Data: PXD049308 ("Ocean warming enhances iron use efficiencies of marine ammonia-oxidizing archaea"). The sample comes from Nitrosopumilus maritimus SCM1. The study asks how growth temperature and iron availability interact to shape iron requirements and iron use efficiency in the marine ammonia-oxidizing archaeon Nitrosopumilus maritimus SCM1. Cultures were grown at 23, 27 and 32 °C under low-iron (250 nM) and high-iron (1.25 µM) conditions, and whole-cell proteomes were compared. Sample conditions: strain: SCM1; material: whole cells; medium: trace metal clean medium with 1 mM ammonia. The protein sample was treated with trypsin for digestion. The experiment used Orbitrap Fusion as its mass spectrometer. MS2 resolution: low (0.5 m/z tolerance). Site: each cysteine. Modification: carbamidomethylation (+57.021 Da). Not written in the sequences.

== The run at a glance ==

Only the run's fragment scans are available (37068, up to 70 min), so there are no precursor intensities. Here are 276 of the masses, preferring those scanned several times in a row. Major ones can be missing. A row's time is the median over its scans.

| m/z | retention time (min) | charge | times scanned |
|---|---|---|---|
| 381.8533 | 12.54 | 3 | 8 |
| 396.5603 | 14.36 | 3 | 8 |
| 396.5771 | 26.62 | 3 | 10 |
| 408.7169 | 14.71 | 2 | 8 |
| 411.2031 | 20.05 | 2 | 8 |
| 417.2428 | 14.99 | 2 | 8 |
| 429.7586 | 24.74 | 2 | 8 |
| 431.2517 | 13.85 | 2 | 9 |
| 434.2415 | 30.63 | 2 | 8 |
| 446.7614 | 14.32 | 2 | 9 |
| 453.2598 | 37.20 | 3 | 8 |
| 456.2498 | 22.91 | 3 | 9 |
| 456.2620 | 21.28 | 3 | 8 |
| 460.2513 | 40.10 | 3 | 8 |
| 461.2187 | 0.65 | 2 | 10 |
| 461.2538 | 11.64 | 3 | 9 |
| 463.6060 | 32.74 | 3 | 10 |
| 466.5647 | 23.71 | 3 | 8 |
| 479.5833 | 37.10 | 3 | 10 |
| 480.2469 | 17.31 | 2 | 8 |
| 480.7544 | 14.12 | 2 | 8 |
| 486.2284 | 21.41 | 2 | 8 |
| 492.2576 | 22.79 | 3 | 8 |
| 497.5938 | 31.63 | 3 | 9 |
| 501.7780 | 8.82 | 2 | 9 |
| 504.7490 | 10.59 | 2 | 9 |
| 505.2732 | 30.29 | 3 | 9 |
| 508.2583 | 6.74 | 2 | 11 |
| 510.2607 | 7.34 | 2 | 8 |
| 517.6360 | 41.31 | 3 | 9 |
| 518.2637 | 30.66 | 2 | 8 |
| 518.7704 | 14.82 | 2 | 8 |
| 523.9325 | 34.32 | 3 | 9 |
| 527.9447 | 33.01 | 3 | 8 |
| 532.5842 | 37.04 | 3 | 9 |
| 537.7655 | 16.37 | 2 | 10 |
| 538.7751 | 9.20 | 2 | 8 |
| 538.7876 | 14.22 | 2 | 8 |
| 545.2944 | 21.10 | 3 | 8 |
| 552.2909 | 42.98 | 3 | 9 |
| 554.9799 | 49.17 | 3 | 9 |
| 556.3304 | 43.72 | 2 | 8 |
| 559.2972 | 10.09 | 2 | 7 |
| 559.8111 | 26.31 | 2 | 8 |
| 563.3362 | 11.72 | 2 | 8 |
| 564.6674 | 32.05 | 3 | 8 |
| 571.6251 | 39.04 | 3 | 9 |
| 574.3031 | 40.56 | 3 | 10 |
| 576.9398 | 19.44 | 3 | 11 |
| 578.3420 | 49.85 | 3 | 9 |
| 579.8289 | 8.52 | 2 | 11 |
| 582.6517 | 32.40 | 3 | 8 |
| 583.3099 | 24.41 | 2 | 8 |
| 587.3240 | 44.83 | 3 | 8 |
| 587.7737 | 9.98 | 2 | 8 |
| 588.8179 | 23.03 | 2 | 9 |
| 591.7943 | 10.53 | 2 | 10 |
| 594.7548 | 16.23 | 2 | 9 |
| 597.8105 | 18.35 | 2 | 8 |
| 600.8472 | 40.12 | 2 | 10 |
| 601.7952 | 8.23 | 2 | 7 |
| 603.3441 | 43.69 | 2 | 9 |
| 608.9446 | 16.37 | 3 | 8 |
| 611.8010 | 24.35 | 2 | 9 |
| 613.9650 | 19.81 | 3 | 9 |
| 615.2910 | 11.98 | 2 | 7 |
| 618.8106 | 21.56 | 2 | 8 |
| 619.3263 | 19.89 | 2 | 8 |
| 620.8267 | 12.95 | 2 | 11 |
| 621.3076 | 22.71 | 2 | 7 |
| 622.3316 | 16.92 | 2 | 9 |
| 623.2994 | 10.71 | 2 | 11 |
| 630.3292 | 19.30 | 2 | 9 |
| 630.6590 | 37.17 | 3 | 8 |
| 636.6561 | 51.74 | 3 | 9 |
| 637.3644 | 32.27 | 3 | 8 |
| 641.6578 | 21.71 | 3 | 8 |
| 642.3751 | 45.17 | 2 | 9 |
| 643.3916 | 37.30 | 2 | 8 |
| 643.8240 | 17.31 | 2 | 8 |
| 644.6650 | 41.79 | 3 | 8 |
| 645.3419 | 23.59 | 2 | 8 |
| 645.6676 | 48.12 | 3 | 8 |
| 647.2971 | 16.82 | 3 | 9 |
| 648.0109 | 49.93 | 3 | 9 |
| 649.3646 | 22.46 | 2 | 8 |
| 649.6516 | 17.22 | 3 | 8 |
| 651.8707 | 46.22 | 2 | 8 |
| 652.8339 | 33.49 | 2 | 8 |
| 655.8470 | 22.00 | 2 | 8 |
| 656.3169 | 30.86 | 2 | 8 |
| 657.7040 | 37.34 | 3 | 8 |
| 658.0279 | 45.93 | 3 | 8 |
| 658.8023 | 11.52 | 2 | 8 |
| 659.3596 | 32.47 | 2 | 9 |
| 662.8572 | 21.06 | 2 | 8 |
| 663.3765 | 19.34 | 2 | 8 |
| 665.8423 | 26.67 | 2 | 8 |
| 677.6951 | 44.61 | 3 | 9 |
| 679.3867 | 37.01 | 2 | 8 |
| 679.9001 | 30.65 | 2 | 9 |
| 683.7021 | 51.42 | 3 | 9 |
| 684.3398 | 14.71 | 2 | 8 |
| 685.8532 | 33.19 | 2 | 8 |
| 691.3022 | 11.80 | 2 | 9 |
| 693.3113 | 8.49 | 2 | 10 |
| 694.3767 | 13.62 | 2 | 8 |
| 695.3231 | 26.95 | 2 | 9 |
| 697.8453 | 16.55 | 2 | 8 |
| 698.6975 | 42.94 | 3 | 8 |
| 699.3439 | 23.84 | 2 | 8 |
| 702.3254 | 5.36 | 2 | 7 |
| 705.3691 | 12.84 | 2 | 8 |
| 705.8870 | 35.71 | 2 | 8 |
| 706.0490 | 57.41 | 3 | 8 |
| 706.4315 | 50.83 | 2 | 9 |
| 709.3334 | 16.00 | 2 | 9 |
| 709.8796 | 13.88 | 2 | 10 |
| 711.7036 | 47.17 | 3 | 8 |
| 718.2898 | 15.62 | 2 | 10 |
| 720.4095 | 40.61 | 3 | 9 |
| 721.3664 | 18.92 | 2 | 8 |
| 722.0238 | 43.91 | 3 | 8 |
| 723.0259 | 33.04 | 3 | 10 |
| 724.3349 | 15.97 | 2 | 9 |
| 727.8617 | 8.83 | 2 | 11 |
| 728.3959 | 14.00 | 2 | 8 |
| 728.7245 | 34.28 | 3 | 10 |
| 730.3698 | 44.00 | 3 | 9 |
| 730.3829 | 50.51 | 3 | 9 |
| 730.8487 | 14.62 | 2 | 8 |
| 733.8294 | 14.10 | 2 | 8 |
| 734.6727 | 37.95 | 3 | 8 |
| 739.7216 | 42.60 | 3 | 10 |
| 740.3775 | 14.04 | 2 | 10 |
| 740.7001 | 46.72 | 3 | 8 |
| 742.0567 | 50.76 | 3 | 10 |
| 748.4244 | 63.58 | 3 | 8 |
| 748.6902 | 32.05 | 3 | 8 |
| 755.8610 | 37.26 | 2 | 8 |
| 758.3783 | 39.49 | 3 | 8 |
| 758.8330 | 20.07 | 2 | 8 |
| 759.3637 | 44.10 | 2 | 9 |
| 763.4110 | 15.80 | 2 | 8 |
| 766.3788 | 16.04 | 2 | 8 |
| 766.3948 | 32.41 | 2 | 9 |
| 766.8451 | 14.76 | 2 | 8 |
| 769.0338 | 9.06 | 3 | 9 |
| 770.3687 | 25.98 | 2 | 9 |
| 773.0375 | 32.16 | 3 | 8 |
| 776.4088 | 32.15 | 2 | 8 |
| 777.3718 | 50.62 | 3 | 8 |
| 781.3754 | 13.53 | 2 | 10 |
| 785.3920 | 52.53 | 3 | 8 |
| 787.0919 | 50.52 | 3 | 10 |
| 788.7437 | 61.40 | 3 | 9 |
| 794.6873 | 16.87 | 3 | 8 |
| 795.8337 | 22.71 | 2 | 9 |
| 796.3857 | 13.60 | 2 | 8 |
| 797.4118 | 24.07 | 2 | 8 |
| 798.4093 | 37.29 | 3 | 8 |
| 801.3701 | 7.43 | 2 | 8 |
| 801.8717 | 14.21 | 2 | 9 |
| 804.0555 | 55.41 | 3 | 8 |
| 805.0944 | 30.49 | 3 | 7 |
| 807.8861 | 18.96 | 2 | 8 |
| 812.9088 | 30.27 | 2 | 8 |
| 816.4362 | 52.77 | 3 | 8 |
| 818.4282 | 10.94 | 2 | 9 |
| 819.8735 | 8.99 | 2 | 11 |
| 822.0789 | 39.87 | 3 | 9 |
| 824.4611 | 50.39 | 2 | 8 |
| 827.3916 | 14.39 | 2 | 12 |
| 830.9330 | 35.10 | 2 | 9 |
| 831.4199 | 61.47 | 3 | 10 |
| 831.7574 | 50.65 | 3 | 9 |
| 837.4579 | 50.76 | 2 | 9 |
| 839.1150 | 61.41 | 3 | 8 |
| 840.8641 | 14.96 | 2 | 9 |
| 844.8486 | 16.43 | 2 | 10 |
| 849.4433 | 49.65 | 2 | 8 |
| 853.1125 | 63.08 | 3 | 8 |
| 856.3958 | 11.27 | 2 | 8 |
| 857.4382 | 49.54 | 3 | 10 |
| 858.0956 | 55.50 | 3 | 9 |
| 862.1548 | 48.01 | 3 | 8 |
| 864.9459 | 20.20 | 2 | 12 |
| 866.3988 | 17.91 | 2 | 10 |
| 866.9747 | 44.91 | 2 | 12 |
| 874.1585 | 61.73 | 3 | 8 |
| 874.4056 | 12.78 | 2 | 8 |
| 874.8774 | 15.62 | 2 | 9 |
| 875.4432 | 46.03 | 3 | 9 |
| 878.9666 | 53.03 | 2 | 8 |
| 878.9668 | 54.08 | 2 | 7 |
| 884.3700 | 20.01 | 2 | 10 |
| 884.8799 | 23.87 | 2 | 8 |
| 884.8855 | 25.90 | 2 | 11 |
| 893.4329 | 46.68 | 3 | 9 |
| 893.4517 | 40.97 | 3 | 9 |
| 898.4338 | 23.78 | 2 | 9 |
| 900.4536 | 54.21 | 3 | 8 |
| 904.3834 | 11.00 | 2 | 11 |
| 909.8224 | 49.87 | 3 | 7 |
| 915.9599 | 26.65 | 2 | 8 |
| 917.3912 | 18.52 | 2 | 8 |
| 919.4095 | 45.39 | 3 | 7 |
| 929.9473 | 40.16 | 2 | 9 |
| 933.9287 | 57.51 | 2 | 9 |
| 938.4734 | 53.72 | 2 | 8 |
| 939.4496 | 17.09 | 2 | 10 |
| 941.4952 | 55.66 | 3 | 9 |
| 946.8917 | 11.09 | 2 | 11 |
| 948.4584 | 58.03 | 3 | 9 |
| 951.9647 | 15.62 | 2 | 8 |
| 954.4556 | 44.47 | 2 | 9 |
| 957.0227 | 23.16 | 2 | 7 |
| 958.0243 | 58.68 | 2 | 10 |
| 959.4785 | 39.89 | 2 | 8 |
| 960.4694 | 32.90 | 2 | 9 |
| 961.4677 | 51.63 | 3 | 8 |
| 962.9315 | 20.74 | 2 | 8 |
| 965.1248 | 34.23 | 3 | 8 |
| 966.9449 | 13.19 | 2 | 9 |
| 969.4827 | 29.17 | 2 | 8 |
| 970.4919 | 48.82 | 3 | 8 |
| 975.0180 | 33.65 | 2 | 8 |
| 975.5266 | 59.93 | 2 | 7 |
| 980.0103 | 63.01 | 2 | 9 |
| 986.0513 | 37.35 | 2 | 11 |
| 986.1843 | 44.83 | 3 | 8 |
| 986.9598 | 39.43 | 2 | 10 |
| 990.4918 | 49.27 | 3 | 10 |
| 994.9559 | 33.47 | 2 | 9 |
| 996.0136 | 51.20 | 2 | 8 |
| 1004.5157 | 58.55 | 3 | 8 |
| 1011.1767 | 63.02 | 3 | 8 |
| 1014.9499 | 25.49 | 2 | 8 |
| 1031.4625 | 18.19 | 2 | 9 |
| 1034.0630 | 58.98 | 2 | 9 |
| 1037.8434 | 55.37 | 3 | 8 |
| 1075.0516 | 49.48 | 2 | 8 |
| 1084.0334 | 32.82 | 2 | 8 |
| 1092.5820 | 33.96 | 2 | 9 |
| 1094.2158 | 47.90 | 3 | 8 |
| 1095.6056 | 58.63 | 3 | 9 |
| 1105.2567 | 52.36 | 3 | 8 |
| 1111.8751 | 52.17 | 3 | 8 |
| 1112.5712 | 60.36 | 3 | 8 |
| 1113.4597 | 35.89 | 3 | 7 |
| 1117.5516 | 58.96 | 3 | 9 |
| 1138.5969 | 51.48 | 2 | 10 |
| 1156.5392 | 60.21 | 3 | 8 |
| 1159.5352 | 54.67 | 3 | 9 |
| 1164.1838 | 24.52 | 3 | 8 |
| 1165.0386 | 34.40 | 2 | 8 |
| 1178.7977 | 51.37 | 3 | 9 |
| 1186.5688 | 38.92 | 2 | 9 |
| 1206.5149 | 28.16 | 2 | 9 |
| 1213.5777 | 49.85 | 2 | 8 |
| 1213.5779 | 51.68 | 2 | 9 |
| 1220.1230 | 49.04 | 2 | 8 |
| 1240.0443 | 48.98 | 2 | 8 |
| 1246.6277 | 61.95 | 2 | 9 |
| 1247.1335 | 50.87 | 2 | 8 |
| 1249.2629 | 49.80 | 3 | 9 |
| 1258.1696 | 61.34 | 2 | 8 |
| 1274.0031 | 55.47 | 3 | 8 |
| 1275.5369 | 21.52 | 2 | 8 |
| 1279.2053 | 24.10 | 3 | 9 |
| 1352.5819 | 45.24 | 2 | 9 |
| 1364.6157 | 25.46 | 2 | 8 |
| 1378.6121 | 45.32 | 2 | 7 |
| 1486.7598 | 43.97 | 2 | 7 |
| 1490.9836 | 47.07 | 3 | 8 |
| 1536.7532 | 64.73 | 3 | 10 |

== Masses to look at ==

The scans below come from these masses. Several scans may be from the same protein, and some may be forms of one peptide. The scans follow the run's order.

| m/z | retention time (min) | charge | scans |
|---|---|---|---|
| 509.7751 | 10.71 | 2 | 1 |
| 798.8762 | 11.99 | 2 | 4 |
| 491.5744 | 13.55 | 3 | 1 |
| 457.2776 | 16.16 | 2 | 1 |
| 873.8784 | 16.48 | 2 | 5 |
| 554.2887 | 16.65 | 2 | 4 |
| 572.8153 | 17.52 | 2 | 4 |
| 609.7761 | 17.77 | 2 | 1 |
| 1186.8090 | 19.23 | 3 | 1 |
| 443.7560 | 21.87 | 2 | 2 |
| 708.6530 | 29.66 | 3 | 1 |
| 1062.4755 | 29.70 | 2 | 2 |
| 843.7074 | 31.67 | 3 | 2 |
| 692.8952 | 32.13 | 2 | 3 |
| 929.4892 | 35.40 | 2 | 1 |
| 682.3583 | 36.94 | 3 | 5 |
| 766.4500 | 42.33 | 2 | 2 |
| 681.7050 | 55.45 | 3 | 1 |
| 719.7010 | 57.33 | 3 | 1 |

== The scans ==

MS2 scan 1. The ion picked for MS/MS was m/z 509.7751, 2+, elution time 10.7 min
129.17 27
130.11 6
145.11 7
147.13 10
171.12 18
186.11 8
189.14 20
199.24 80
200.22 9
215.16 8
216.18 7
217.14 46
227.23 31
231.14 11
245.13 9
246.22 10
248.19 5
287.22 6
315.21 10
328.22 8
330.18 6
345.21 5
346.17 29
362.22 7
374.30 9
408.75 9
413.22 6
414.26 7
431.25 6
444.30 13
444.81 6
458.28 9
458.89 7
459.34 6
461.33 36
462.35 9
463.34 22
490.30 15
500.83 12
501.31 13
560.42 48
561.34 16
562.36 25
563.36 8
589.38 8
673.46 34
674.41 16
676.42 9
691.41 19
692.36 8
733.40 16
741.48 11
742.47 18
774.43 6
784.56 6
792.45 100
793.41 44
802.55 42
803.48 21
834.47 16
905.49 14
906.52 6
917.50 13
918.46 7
Peak annotations: 129.17 y1-H2O, 147.13 y1, 189.14 a2, 217.14 b2, 231.14 y5^2, 246.22 y2, 328.22 b3-H2O or y7-H2O^2, 346.17 b3, 374.30 y4, 431.25 a4, 444.30 y5-NH3, 461.33 y5, 462.35 y5 13C, 500.83 precursor-H2O^2, 560.42 y6, 561.34 y6 13C, 673.46 y7, 674.41 y7 13C, 784.56 y8-H2O, 802.55 y8, 803.48 y8 13C, 917.50 y9, 918.46 y9 13C
Best match: TDELVSGAVK
Certainty: firm

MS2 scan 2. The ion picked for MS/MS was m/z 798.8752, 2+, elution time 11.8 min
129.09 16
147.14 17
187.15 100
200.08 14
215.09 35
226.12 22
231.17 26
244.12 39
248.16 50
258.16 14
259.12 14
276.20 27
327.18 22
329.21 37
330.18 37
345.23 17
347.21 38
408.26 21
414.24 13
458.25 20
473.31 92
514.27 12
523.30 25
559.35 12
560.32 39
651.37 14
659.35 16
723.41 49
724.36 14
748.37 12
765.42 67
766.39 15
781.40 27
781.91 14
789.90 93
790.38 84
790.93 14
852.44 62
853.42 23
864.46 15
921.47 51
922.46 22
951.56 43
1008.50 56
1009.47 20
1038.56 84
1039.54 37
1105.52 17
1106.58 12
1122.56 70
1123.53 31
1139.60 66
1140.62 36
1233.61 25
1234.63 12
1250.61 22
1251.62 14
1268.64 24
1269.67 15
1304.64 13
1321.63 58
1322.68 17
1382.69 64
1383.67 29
Peak annotations: 129.09 y1-H2O, 147.14 y1, 248.16 a2, 258.16 b2-H2O, 276.20 b2, 329.21 b3-H2O, 330.18 b3-NH3, 347.21 b3, 408.26 y3, 458.25 b4-NH3, 523.30 y4, 651.37 y5, 659.35 b6-NH3, 748.37 y6-NH3, 765.42 y6, 766.39 y6 13C, 789.90 precursor-H2O^2, 864.46 y7, 921.47 y8, 922.46 y8 13C, 1008.50 y9, 1009.47 y9 13C, 1105.52 y10-NH3, 1106.58 y10-NH3 13C, 1122.56 y10, 1123.53 y10 13C, 1233.61 y11-NH3, 1234.63 y11-NH3 13C, 1250.61 y11, 1251.62 y11 13C, 1304.64 y12-NH3, 1321.63 y12, 1322.68 y12 13C
Best match: QFAQNSGVNQDNFK
Certainty: firm

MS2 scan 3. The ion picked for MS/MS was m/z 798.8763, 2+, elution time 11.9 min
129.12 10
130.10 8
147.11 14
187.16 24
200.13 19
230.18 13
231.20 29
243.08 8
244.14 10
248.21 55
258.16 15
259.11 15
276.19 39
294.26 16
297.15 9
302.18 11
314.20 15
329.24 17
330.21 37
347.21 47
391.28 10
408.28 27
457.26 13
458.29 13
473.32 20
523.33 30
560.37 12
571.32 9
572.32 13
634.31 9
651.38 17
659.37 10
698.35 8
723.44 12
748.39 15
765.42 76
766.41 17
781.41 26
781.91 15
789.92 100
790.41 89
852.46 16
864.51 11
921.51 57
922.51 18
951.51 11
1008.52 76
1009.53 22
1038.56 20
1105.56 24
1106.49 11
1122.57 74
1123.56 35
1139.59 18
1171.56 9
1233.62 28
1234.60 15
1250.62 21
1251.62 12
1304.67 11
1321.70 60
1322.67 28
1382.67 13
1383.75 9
Same precursor as scan 2 and at about the same time. Recurring here: scan 2's y5, y6, y7, y8, y9, y10, y11 and y12.
Peak annotations: 129.12 y1-H2O, 147.11 y1, 248.21 a2, 258.16 b2-H2O, 259.11 b2-NH3, 276.19 b2, 294.26 y2, 329.24 b3-H2O, 330.21 b3-NH3, 347.21 b3, 391.28 y3-NH3, 408.28 y3, 457.26 b4-H2O, 523.33 y4, 571.32 b5-H2O, 572.32 b5-NH3, 634.31 y5-NH3, 651.38 y5, 659.37 b6-NH3, 748.39 y6-NH3, 765.42 y6, 766.41 y6 13C, 789.92 precursor-H2O^2, 864.51 y7, 921.51 y8, 922.51 y8 13C, 1008.52 y9, 1009.53 y9 13C, 1105.56 y10-NH3, 1106.49 y10-NH3 13C, 1122.57 y10, 1123.56 y10 13C, 1171.56 b11-H2O, 1233.62 y11-NH3, 1234.60 y11-NH3 13C, 1250.62 y11, 1251.62 y11 13C, 1304.67 y12-NH3, 1321.70 y12, 1322.67 y12 13C
Best match: QFAQNSGVNQDNFK
Certainty: firm

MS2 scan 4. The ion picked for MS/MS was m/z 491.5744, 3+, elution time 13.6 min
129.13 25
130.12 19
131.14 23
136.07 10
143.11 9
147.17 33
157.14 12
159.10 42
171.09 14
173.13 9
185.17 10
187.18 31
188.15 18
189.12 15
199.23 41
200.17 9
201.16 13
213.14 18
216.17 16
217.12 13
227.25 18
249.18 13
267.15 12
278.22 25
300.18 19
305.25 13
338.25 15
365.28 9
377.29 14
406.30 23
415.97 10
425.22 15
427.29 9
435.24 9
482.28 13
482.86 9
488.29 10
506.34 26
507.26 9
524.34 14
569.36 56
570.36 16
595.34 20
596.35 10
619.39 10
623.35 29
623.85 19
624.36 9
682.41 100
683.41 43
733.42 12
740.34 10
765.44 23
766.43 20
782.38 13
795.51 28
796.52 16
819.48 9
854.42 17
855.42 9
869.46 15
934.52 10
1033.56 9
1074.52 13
Peak annotations: 129.13 y1-H2O, 131.14 a2, 147.17 y1, 159.10 b2, 213.14 b4^2, 278.22 y2, 377.29 y3, 425.22 b4, 488.29 y4-H2O, 506.34 y4, 507.26 y4 13C, 524.34 b5, 619.39 y5, 733.42 y6, 740.34 b7, 854.42 b8, 855.42 b8 13C
Best match: SAEHVSENLEVMK
Certainty: firm

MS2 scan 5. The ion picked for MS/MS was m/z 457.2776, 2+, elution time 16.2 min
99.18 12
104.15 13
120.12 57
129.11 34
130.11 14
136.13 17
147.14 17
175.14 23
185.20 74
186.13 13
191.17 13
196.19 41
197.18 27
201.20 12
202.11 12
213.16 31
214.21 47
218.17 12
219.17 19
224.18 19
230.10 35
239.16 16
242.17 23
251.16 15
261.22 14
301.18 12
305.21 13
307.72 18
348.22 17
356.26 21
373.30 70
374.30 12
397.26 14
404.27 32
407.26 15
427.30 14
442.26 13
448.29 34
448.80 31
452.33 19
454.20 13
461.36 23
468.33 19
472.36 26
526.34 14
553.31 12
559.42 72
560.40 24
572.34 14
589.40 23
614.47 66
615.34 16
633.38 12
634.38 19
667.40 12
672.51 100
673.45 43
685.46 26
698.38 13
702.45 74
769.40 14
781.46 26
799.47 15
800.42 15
Peak annotations: 175.14 y1, 214.21 a2, 224.18 b2-H2O, 242.17 b2, 356.26 y3-NH3, 373.30 y3, 374.30 y3 13C, 442.26 b4, 448.29 precursor-H2O^2, 472.36 y4, 559.42 y5, 560.40 y5 13C, 672.51 y6, 673.45 y6 13C
Best match: QILSVPTR
Certainty: firm

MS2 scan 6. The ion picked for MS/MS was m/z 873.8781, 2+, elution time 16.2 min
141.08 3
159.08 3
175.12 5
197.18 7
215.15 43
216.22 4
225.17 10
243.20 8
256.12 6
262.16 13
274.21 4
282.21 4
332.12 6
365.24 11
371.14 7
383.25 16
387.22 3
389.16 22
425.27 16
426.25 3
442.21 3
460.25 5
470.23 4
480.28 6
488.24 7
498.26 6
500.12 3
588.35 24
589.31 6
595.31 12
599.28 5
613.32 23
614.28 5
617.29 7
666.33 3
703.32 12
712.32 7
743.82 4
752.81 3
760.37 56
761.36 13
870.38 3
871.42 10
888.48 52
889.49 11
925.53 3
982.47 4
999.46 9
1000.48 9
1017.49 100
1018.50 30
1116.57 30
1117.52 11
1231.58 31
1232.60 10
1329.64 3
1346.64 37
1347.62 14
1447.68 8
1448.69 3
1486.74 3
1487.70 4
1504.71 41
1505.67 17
Peak annotations: 175.12 y1, 215.15 a2, 225.17 b2-H2O, 243.20 b2, 262.16 y2, 282.21 b3-H2O, 383.25 b4-H2O, 425.27 y3, 426.25 y3 13C, 488.24 a5, 498.26 b5-H2O, 588.35 y4, 589.31 y4 13C, 613.32 b6-H2O, 703.32 y5, 712.32 b7-H2O, 752.81 y13^2, 760.37 y6, 761.36 y6 13C, 870.38 y7-H2O, 871.42 y7-NH3, 888.48 y7, 889.49 y7 13C, 999.46 y8-H2O, 1000.48 y8-NH3, 1017.49 y8, 1018.50 y8 13C, 1116.57 y9, 1117.52 y9 13C, 1231.58 y10, 1232.60 y10 13C, 1329.64 y11-NH3, 1346.64 y11, 1347.62 y11 13C, 1447.68 y12, 1448.69 y12 13C, 1486.74 y13-H2O, 1487.70 y13-NH3, 1504.71 y13, 1505.67 y13 13C
Best match: EIGTDDVEQGDYYSR
Certainty: firm

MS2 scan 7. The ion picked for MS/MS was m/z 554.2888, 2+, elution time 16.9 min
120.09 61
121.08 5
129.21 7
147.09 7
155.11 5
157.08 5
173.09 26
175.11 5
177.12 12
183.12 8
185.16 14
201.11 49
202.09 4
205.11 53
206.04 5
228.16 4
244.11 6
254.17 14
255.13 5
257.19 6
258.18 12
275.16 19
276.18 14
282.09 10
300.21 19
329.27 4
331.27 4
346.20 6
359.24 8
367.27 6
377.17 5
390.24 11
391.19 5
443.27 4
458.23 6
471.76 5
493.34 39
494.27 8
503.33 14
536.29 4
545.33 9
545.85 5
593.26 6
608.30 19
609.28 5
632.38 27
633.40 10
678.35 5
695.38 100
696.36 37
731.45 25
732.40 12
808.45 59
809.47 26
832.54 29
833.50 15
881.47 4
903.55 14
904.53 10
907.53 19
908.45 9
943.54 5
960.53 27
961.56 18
Peak annotations: no assignments
Best match: none found

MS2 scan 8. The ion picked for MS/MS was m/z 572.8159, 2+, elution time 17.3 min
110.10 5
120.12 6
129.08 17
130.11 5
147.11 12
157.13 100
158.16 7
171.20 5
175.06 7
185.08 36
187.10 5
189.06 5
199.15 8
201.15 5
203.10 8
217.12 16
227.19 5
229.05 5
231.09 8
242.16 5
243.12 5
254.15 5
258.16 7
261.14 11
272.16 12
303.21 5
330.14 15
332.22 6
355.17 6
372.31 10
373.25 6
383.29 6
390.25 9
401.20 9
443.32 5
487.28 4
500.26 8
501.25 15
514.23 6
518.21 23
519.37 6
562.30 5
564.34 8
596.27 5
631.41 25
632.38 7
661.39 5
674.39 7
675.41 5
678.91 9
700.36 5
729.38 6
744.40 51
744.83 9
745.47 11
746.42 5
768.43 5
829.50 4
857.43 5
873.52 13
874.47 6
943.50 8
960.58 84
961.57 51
Peak annotations: 129.08 y1-H2O, 147.11 y1, 157.13 a2, 185.08 b2, 243.12 y2-H2O, 254.15 b3-H2O, 261.14 y2, 272.16 b3, 383.29 b4-H2O, 390.25 y3, 401.20 b4, 500.26 y4-H2O, 501.25 y4-NH3, 514.23 b5, 518.21 y4, 519.37 y4 13C, 631.41 y5, 632.38 y5 13C, 744.40 y6, 873.52 y7, 874.47 y7 13C, 943.50 y8-NH3, 960.58 y8, 961.57 y8 13C
Best match: AISELIQENK
Certainty: firm

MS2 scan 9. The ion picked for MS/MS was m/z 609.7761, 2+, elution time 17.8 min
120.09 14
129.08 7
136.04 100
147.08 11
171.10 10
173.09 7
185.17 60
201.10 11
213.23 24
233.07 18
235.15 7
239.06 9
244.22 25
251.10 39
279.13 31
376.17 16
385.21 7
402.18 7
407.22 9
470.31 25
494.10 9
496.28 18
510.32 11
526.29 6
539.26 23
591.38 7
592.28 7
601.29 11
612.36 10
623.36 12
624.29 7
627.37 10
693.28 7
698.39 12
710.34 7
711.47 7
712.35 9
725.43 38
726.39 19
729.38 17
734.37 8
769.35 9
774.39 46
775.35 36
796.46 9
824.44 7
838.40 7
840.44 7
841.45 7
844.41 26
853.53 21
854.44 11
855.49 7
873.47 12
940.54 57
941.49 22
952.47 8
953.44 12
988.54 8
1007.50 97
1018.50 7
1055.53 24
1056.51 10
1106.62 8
Peak annotations: 129.08 y1-H2O, 147.08 y1, 201.10 y2-NH3, 251.10 a2, 279.13 b2, 376.17 y4, 494.10 b5, 539.26 y5, 725.43 y6, 726.39 y6 13C, 796.46 y7, 853.53 y8, 854.44 y8 13C, 940.54 y9, 941.49 y9 13C, 1055.53 y10, 1056.51 y10 13C
Best match: YDSGAWYSAAK
Certainty: firm

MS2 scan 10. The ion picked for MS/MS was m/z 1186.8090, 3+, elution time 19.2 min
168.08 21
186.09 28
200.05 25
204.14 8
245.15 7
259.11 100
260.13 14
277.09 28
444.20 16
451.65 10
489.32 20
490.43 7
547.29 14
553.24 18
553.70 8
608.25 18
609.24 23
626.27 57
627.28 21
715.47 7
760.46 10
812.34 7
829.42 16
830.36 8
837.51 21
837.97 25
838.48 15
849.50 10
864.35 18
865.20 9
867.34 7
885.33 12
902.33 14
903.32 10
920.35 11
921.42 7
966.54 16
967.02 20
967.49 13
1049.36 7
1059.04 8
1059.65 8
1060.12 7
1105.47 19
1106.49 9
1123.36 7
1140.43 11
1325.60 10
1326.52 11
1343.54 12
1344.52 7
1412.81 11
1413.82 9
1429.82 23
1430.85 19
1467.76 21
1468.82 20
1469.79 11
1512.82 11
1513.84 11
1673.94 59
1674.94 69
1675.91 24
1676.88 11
Peak annotations: no assignments
Best match: no peptide assigned

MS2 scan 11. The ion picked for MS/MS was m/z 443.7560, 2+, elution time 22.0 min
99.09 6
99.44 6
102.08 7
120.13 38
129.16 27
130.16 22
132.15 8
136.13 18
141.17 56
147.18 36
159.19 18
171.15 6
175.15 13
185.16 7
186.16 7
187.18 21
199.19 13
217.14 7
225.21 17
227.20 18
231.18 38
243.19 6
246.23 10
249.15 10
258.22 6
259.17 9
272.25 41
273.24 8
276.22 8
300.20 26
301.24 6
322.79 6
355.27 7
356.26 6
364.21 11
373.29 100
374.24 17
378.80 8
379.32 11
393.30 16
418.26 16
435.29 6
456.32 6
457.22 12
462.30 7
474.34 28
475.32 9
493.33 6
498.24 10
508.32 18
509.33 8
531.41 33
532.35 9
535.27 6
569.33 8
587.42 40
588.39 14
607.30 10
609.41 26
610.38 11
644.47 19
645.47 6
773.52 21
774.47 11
Peak annotations: 129.16 y1-H2O, 147.18 y1, 159.19 imm(W), 258.22 y2-H2O, 259.17 y2-NH3, 272.25 a2, 276.22 y2, 300.20 b2, 355.27 y3-H2O, 373.29 y3, 374.24 y3 13C, 456.32 y4-H2O, 474.34 y4, 475.32 y4 13C, 587.42 y5, 588.39 y5 13C, 773.52 y6, 774.47 y6 13C
Best match: LWITPEK
Certainty: firm

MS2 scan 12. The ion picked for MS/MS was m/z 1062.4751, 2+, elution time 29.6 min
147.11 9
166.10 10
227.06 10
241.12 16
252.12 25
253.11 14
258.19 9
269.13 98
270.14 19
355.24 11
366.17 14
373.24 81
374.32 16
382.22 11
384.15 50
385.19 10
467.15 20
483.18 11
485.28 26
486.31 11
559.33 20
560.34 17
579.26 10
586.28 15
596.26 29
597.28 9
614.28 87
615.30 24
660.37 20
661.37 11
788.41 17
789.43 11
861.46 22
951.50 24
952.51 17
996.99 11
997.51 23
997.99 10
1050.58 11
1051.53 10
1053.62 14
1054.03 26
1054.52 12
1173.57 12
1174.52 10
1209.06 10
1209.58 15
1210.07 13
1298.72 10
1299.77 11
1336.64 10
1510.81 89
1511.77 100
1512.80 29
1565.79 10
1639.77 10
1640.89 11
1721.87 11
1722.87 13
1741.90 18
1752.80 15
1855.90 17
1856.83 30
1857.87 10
Peak annotations: 147.11 y1, 241.12 a2, 252.12 b2-NH3, 258.19 y2-H2O, 269.13 b2, 355.24 y3-H2O, 366.17 b3-H2O, 373.24 y3, 374.32 y3 13C, 384.15 b3, 385.19 b3 13C, 467.15 b4-H2O, 485.28 b4, 486.31 b4 13C, 559.33 y4, 586.28 a5, 596.26 b5-H2O, 597.28 b5-H2O 13C, 614.28 b5, 615.30 b5 13C, 660.37 y5, 661.37 y5 13C, 788.41 y6, 789.43 y6 13C, 951.50 y7, 952.51 y7 13C, 996.99 y16^2, 1050.58 y8, 1053.62 precursor-H2O^2, 1173.57 b10, 1174.52 b10 13C, 1298.72 y10, 1336.64 b11, 1510.81 y12, 1511.77 y12 13C, 1565.79 b13, 1639.77 y13, 1640.89 y13 13C, 1722.87 y14-H2O, 1855.90 y15
Best match: MHDTEPDTFVYQTWPEK
Certainty: firm

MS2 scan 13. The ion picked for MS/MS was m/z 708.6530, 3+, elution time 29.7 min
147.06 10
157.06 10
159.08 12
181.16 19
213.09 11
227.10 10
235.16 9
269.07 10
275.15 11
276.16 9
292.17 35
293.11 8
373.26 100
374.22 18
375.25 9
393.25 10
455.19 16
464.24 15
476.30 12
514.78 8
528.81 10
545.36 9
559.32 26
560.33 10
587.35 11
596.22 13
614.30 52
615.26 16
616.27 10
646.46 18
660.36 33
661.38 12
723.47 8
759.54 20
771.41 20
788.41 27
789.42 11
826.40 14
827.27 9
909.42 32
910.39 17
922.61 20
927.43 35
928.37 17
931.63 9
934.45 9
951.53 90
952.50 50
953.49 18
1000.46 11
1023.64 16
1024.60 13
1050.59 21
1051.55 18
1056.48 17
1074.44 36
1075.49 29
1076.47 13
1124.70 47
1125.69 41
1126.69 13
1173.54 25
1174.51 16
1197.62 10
Same neutral mass as scan 12, at another charge and at about the same time. The peaks in common include scan 12's b10, y1, y3, y4, y5, y6, y7 and y8.
Peak annotations: 147.06 y1, 159.08 imm(W), 269.07 b2, 276.16 y2, 373.26 y3, 374.22 y3 13C, 455.19 b8-H2O^2, 464.24 b8^2, 476.30 y7^2, 528.81 b9-H2O^2, 559.32 y4, 560.33 y4 13C, 587.35 b10^2, 596.22 b5-H2O, 614.30 b5, 615.26 b5 13C, 660.36 y5, 661.38 y5 13C, 771.41 y6-NH3, 788.41 y6, 789.42 y6 13C, 826.40 b7, 827.27 b7 13C, 909.42 b8-H2O, 910.39 b8-H2O 13C, 927.43 b8, 934.45 y7-NH3, 951.53 y7, 952.50 y7 13C, 1050.59 y8, 1056.48 b9-H2O, 1074.44 b9, 1075.49 b9 13C, 1173.54 b10, 1174.51 b10 13C, 1197.62 y9
Best match: MHDTEPDTFVYQTWPEK
Certainty: firm

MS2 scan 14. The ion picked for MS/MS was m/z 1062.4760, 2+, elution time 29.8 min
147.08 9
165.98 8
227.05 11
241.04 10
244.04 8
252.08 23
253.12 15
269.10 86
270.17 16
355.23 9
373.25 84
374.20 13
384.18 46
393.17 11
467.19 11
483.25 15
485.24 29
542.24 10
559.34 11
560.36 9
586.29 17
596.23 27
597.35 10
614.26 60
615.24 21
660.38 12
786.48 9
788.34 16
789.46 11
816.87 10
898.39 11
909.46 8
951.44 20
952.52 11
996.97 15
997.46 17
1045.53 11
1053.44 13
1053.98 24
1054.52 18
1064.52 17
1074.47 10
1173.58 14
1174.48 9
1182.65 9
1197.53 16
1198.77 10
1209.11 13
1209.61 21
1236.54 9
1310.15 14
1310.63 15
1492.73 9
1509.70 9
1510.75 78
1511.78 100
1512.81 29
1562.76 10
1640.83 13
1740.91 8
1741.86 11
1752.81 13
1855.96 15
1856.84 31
Same neutral mass as scan 13, in a different charge state and at about the same time. Shared peaks include scan 13's b10, y1, y3, y4, y5, y6, y7 and y9.
Peak annotations: 147.08 y1, 241.04 a2, 252.08 b2-NH3, 269.10 b2, 355.23 y3-H2O, 373.25 y3, 374.20 y3 13C, 384.18 b3, 467.19 b4-H2O, 485.24 b4, 542.24 y4-NH3, 559.34 y4, 586.29 a5, 596.23 b5-H2O, 597.35 b5-H2O 13C, 614.26 b5, 615.24 b5 13C, 660.38 y5, 788.34 y6, 909.46 b8-H2O, 951.44 y7, 952.52 y7 13C, 996.97 y16^2, 1053.44 precursor-H2O^2, 1074.47 b9, 1173.58 b10, 1174.48 b10 13C, 1197.53 y9, 1492.73 y12-H2O, 1510.75 y12, 1740.91 y14, 1741.86 y14 13C, 1855.96 y15
Best match: MHDTEPDTFVYQTWPEK
Certainty: firm

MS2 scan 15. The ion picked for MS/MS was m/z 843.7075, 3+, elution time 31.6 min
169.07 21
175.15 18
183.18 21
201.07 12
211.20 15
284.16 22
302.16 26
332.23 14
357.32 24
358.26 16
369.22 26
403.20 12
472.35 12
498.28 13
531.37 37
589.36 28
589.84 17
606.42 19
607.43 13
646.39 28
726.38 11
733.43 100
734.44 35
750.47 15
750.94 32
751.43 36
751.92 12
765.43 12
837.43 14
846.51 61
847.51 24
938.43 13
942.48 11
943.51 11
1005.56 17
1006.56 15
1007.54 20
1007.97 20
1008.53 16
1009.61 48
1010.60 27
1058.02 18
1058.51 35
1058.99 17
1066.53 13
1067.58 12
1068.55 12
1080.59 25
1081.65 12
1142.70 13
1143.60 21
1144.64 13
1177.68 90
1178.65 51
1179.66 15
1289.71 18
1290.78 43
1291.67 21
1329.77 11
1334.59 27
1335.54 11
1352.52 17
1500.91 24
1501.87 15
Peak annotations: 169.07 b2-H2O, 175.15 y1, 284.16 b3-H2O, 302.16 b3, 403.20 y3, 498.28 b5-H2O, 531.37 y4, 589.36 y10^2, 646.39 y5, 733.43 y6, 734.44 y6 13C, 846.51 y7, 847.51 y7 13C, 942.48 b17^2 or b9-H2O, 1007.54 y17^2, 1009.61 y8, 1010.60 y8 13C, 1058.02 y18^2, 1080.59 y9, 1081.65 y9 13C, 1177.68 y10, 1178.65 y10 13C, 1334.59 b12-H2O, 1335.54 b12-H2O 13C, 1352.52 b12
Best match: EGDITSGYHCMTPAYLSDQLDR
Certainty: firm

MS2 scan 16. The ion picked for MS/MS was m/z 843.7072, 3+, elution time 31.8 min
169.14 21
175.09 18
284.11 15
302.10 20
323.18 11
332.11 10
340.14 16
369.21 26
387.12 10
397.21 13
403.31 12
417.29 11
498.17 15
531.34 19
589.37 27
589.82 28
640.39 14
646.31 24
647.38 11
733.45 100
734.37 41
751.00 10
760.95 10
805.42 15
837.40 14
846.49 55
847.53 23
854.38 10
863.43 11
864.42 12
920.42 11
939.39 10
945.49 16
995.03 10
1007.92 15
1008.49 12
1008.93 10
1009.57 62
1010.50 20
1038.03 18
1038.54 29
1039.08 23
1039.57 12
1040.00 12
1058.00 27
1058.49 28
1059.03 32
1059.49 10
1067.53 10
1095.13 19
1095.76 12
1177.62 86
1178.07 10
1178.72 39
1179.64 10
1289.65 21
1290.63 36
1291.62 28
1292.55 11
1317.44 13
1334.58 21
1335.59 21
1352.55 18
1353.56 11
The same precursor as scan 15 and at about the same time. Shared peaks include that scan's y4, y5, y6, y7, y8, y10, y10^2 and y18^2.
Peak annotations: 169.14 b2-H2O, 175.09 y1, 284.11 b3-H2O, 302.10 b3, 397.21 b4-H2O, 403.31 y3, 498.17 b5-H2O, 531.34 y4, 589.37 y10^2, 646.31 y5, 647.38 y5 13C, 733.45 y6, 734.37 y6 13C, 760.95 b14^2, 805.42 b8-H2O, 846.49 y7, 847.53 y7 13C, 854.38 y14^2, 1009.57 y8, 1010.50 y8 13C, 1058.00 y18^2, 1177.62 y10, 1178.07 b21^2, 1334.58 b12-H2O, 1335.59 b12-H2O 13C, 1352.55 b12, 1353.56 b12 13C
Best match: EGDITSGYHCMTPAYLSDQLDR
Certainty: firm

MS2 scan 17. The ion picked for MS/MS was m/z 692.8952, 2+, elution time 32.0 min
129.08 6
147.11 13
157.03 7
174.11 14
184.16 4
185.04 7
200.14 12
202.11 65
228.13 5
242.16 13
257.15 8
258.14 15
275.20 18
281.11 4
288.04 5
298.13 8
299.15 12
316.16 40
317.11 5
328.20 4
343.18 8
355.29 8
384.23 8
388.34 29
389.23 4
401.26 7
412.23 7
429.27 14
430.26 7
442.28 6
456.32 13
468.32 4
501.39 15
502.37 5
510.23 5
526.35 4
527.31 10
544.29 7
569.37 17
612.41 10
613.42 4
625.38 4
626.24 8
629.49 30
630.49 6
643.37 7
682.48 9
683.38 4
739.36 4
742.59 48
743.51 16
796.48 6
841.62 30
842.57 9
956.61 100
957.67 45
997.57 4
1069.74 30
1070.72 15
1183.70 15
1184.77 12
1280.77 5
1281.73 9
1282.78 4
Peak annotations: 129.08 y1-H2O, 147.11 y1, 174.11 a2, 184.16 b2-H2O, 185.04 b2-NH3, 202.11 b2, 257.15 y2-H2O, 258.14 y2-NH3, 275.20 y2, 288.04 a3, 298.13 b3-H2O, 299.15 b3-NH3, 316.16 b3, 388.34 y3, 389.23 y3 13C, 401.26 a4, 412.23 b4-NH3, 429.27 b4, 501.39 y4, 502.37 y4 13C, 527.31 b5-NH3, 544.29 b5, 612.41 y5-NH3, 613.42 y5-NH3 13C, 625.38 b6-H2O, 626.24 b6-NH3, 629.49 y5, 630.49 y5 13C, 643.37 b6, 739.36 b7-NH3, 742.59 y6, 743.51 y6 13C, 841.62 y7, 842.57 y7 13C, 956.61 y8, 957.67 y8 13C, 997.57 b9, 1069.74 y9, 1070.72 y9 13C, 1183.70 y10, 1184.77 y10 13C
Best match: NSNIDVIQIIQK
Certainty: firm

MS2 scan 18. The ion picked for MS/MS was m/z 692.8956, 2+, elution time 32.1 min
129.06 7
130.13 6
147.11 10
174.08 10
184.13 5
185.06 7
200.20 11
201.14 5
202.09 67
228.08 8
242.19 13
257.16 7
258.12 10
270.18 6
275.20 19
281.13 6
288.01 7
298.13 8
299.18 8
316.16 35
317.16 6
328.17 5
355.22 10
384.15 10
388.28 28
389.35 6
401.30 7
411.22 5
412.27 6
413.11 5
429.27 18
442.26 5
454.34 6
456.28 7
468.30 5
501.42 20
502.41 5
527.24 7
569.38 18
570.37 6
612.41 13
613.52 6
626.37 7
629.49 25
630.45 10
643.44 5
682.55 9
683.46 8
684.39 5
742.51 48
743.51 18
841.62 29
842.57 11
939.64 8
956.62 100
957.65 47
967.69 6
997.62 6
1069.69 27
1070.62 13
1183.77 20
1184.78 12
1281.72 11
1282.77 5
Same precursor as scan 17 and at about the same time. Recurring here: that scan's y3, y4, y5, y6, y7, y8, y9 and y10.
Peak annotations: 129.06 y1-H2O, 147.11 y1, 174.08 a2, 184.13 b2-H2O, 185.06 b2-NH3, 202.09 b2, 257.16 y2-H2O, 258.12 y2-NH3, 275.20 y2, 298.13 b3-H2O, 299.18 b3-NH3, 316.16 b3, 388.28 y3, 389.35 y3 13C, 401.30 a4, 411.22 b4-H2O, 412.27 b4-NH3, 429.27 b4, 501.42 y4, 502.41 y4 13C, 527.24 b5-NH3, 612.41 y5-NH3, 613.52 y5-NH3 13C, 626.37 b6-NH3, 629.49 y5, 630.45 y5 13C, 643.44 b6, 742.51 y6, 743.51 y6 13C, 841.62 y7, 842.57 y7 13C, 939.64 y8-NH3, 956.62 y8, 957.65 y8 13C, 997.62 b9, 1069.69 y9, 1070.62 y9 13C, 1183.77 y10, 1184.78 y10 13C
Best match: NSNIDVIQIIQK
Certainty: firm

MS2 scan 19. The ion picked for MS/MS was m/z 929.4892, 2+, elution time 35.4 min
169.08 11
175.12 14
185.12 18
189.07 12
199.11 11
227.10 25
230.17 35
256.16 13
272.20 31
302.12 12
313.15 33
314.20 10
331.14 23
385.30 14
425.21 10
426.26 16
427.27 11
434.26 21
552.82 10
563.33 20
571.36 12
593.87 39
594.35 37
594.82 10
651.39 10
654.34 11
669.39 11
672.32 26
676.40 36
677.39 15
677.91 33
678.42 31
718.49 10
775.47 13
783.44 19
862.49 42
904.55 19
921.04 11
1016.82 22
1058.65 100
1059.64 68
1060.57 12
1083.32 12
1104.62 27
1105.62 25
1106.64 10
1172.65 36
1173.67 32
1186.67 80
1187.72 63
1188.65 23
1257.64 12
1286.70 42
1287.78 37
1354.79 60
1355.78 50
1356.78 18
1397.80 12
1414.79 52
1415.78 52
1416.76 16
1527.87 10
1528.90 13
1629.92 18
Peak annotations: 175.12 y1, 230.17 b2, 313.15 b3-H2O, 331.14 b3, 426.26 b4-H2O, 434.26 y4, 563.33 y5, 669.39 b6-NH3, 676.40 y6, 677.39 y6 13C, 775.47 y7, 783.44 b7-NH3, 862.49 y8, 1058.65 y10, 1059.64 y10 13C, 1172.65 y11, 1173.67 y11 13C, 1286.70 y12, 1287.78 y12 13C, 1397.80 y13-NH3, 1414.79 y13, 1415.78 y13 13C, 1527.87 y14
Best match: TQTIQNNPVSVLESATR
Certainty: firm

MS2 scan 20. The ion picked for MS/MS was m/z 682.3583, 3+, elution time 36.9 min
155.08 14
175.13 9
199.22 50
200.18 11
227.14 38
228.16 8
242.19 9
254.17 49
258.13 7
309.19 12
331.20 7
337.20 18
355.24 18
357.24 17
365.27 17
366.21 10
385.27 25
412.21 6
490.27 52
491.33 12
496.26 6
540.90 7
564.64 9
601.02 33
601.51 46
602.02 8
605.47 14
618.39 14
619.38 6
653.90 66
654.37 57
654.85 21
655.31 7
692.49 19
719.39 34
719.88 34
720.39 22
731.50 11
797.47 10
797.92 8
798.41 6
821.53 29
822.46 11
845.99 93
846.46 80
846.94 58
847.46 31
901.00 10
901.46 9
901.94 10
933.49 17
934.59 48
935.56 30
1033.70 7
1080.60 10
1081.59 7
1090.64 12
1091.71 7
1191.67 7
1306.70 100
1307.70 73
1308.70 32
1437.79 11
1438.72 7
Peak annotations: 175.13 y1, 199.22 a2, 227.14 b2, 337.20 b3-H2O, 355.24 b3, 490.27 y4, 540.90 y9^2, 564.64 y15^3, 605.47 y10^2, 618.39 y5, 619.38 y5 13C, 653.90 y11^2, 719.39 y12^2, 731.50 y6, 797.47 y14^2, 845.99 y15^2, 846.46 y7, 901.00 y16-H2O^2, 933.49 y8, 1080.60 y9, 1081.59 y9 13C, 1191.67 y10-H2O, 1306.70 y11, 1307.70 y11 13C, 1437.79 y12, 1438.72 y12 13C
Best match: LLQPGVMPEFSDLKPSMR
Certainty: firm

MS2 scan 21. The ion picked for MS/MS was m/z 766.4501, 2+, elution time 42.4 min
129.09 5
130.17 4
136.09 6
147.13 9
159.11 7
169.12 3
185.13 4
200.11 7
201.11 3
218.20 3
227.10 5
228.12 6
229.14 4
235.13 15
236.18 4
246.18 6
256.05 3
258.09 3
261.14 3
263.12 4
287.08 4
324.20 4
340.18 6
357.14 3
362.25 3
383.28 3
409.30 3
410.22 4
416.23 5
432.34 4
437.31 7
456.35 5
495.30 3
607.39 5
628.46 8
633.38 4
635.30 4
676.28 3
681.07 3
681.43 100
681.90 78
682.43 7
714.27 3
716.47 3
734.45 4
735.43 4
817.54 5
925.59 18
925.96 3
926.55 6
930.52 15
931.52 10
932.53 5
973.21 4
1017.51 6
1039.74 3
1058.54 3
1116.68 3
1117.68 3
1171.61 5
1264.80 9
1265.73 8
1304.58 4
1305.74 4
Peak annotations: 129.09 y1-H2O, 147.13 y1, 159.11 imm(W), 228.12 y2-H2O, 246.18 y2, 432.34 y3, 607.39 b6, 628.46 y5, 681.43 y12^2, 925.59 y8, 1264.80 y11, 1265.73 y11 13C
Best match: GLPPELPTVPVWVK
Certainty: firm

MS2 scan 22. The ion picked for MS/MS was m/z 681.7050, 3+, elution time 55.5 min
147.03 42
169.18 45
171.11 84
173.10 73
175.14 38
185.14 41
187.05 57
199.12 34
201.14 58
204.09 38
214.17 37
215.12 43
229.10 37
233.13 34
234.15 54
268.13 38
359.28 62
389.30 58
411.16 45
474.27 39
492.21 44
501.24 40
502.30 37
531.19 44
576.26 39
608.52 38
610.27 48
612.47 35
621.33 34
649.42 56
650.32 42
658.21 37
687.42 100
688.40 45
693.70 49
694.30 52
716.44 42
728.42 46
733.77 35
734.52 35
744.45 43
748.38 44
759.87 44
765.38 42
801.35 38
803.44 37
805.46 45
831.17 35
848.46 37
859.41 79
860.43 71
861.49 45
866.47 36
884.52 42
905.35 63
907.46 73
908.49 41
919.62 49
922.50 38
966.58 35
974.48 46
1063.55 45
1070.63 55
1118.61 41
Peak annotations: 147.03 y1, 204.09 y2, 233.13 a2, 389.30 b3, 501.24 y5, 649.42 y11^2, 744.45 y7, 907.46 y8, 908.49 y8 13C, 1070.63 y9
Best match: FIQLPFNLYYDQALLGK
Certainty: firm

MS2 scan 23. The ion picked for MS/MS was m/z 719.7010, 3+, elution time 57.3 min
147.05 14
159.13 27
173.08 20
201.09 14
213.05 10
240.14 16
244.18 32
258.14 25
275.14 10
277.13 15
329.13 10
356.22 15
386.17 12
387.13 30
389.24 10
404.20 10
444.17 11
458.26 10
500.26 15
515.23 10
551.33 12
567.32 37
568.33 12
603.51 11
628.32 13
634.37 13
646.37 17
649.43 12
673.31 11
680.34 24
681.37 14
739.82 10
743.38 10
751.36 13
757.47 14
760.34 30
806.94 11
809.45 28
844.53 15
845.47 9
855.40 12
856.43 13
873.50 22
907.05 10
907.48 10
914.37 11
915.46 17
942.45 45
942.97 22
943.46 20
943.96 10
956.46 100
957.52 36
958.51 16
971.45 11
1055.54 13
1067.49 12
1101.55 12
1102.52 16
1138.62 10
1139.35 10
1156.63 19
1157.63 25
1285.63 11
Peak annotations: 147.05 y1, 240.14 b2-H2O, 258.14 b2, 275.14 y2, 387.13 b3-H2O or y3-NH3, 404.20 y3, 500.26 b4-H2O, 567.32 y4, 568.33 y4 13C, 628.32 b5-H2O, 646.37 b5, 680.34 y5, 681.37 y5 13C, 743.38 b6-NH3, 760.34 b6, 809.45 y6, 856.43 b7-NH3, 873.50 b7, 942.45 b15^2, 956.46 y7, 957.52 y7 13C, 1055.54 y8, 1102.52 b9, 1138.62 y9-H2O, 1156.63 y9
Best match: EQFLQNLQTVFELYEQK
Certainty: firm

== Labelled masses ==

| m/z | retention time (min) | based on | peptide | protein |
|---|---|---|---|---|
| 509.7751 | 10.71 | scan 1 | TDELVSGAVK | Aldo/keto reductase (A9A2C2) |
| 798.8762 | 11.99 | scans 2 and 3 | QFAQNSGVNQDNFK | Aldo/keto reductase (A9A2C2) |
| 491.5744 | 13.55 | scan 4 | SAEHVSENLEVMK | Aldo/keto reductase (A9A2C2) |
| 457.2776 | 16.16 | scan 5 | QILSVPTR | Peptidase (A9A1M5) |
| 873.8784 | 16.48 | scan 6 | EIGTDDVEQGDYYSR | Uncharacterized protein (A9A3K6) |
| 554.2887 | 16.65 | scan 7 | unknown | - |
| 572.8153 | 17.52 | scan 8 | AISELIQENK | Aldo/keto reductase (A9A2C2) |
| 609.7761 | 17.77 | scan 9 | YDSGAWYSAAK | Peptidase (A9A1M5) |
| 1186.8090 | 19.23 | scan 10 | unknown | - |
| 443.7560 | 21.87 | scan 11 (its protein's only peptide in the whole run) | LWITPEK | Uncharacterized protein (A9A1I7) (rests on one peptide) |
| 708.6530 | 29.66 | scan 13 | MHDTEPDTFVYQTWPEK | Uncharacterized protein (A9A3K6) |
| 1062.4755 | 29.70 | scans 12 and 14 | MHDTEPDTFVYQTWPEK | Uncharacterized protein (A9A3K6) |
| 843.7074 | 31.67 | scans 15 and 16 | EGDITSGYHCMTPAYLSDQLDR | Aldo/keto reductase (A9A2C2) |
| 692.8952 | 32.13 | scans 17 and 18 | NSNIDVIQIIQK | Uncharacterized protein (A9A3K6) |
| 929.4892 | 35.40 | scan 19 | TQTIQNNPVSVLESATR | Aldo/keto reductase (A9A2C2) |
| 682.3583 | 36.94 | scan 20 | LLQPGVMPEFSDLKPSMR | Aldo/keto reductase (A9A2C2) |
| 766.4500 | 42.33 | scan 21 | GLPPELPTVPVWVK | Peptidase (A9A1M5) |
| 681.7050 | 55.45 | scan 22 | FIQLPFNLYYDQALLGK | Aldo/keto reductase (A9A2C2) |
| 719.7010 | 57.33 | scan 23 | EQFLQNLQTVFELYEQK | Aldo/keto reductase (A9A2C2) |

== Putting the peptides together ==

- Scans 1, 2, 3, 4, 8, 15, 16, 19, 20, 22 and 23: 9 peptides of Aldo/keto reductase (Nmar_0937, A9A2C2). These scans cover residues 13-26, 49-58, 86-95, 136-157, 186-202, 250-283, 299-316 and 336-348 of its 366 residues.
- Scans 5, 9 and 21: 3 peptides of Peptidase (Nmar_1644, A9A1M5). These scans cover residues 205-215, 293-306 and 333-340 of its 386 residues.
- Scans 6, 12, 13, 14, 17 and 18: 3 peptides of Uncharacterized protein (Nmar_1042, A9A3K6). These scans cover residues 1-17, 33-47 and 66-77 of its 78 residues.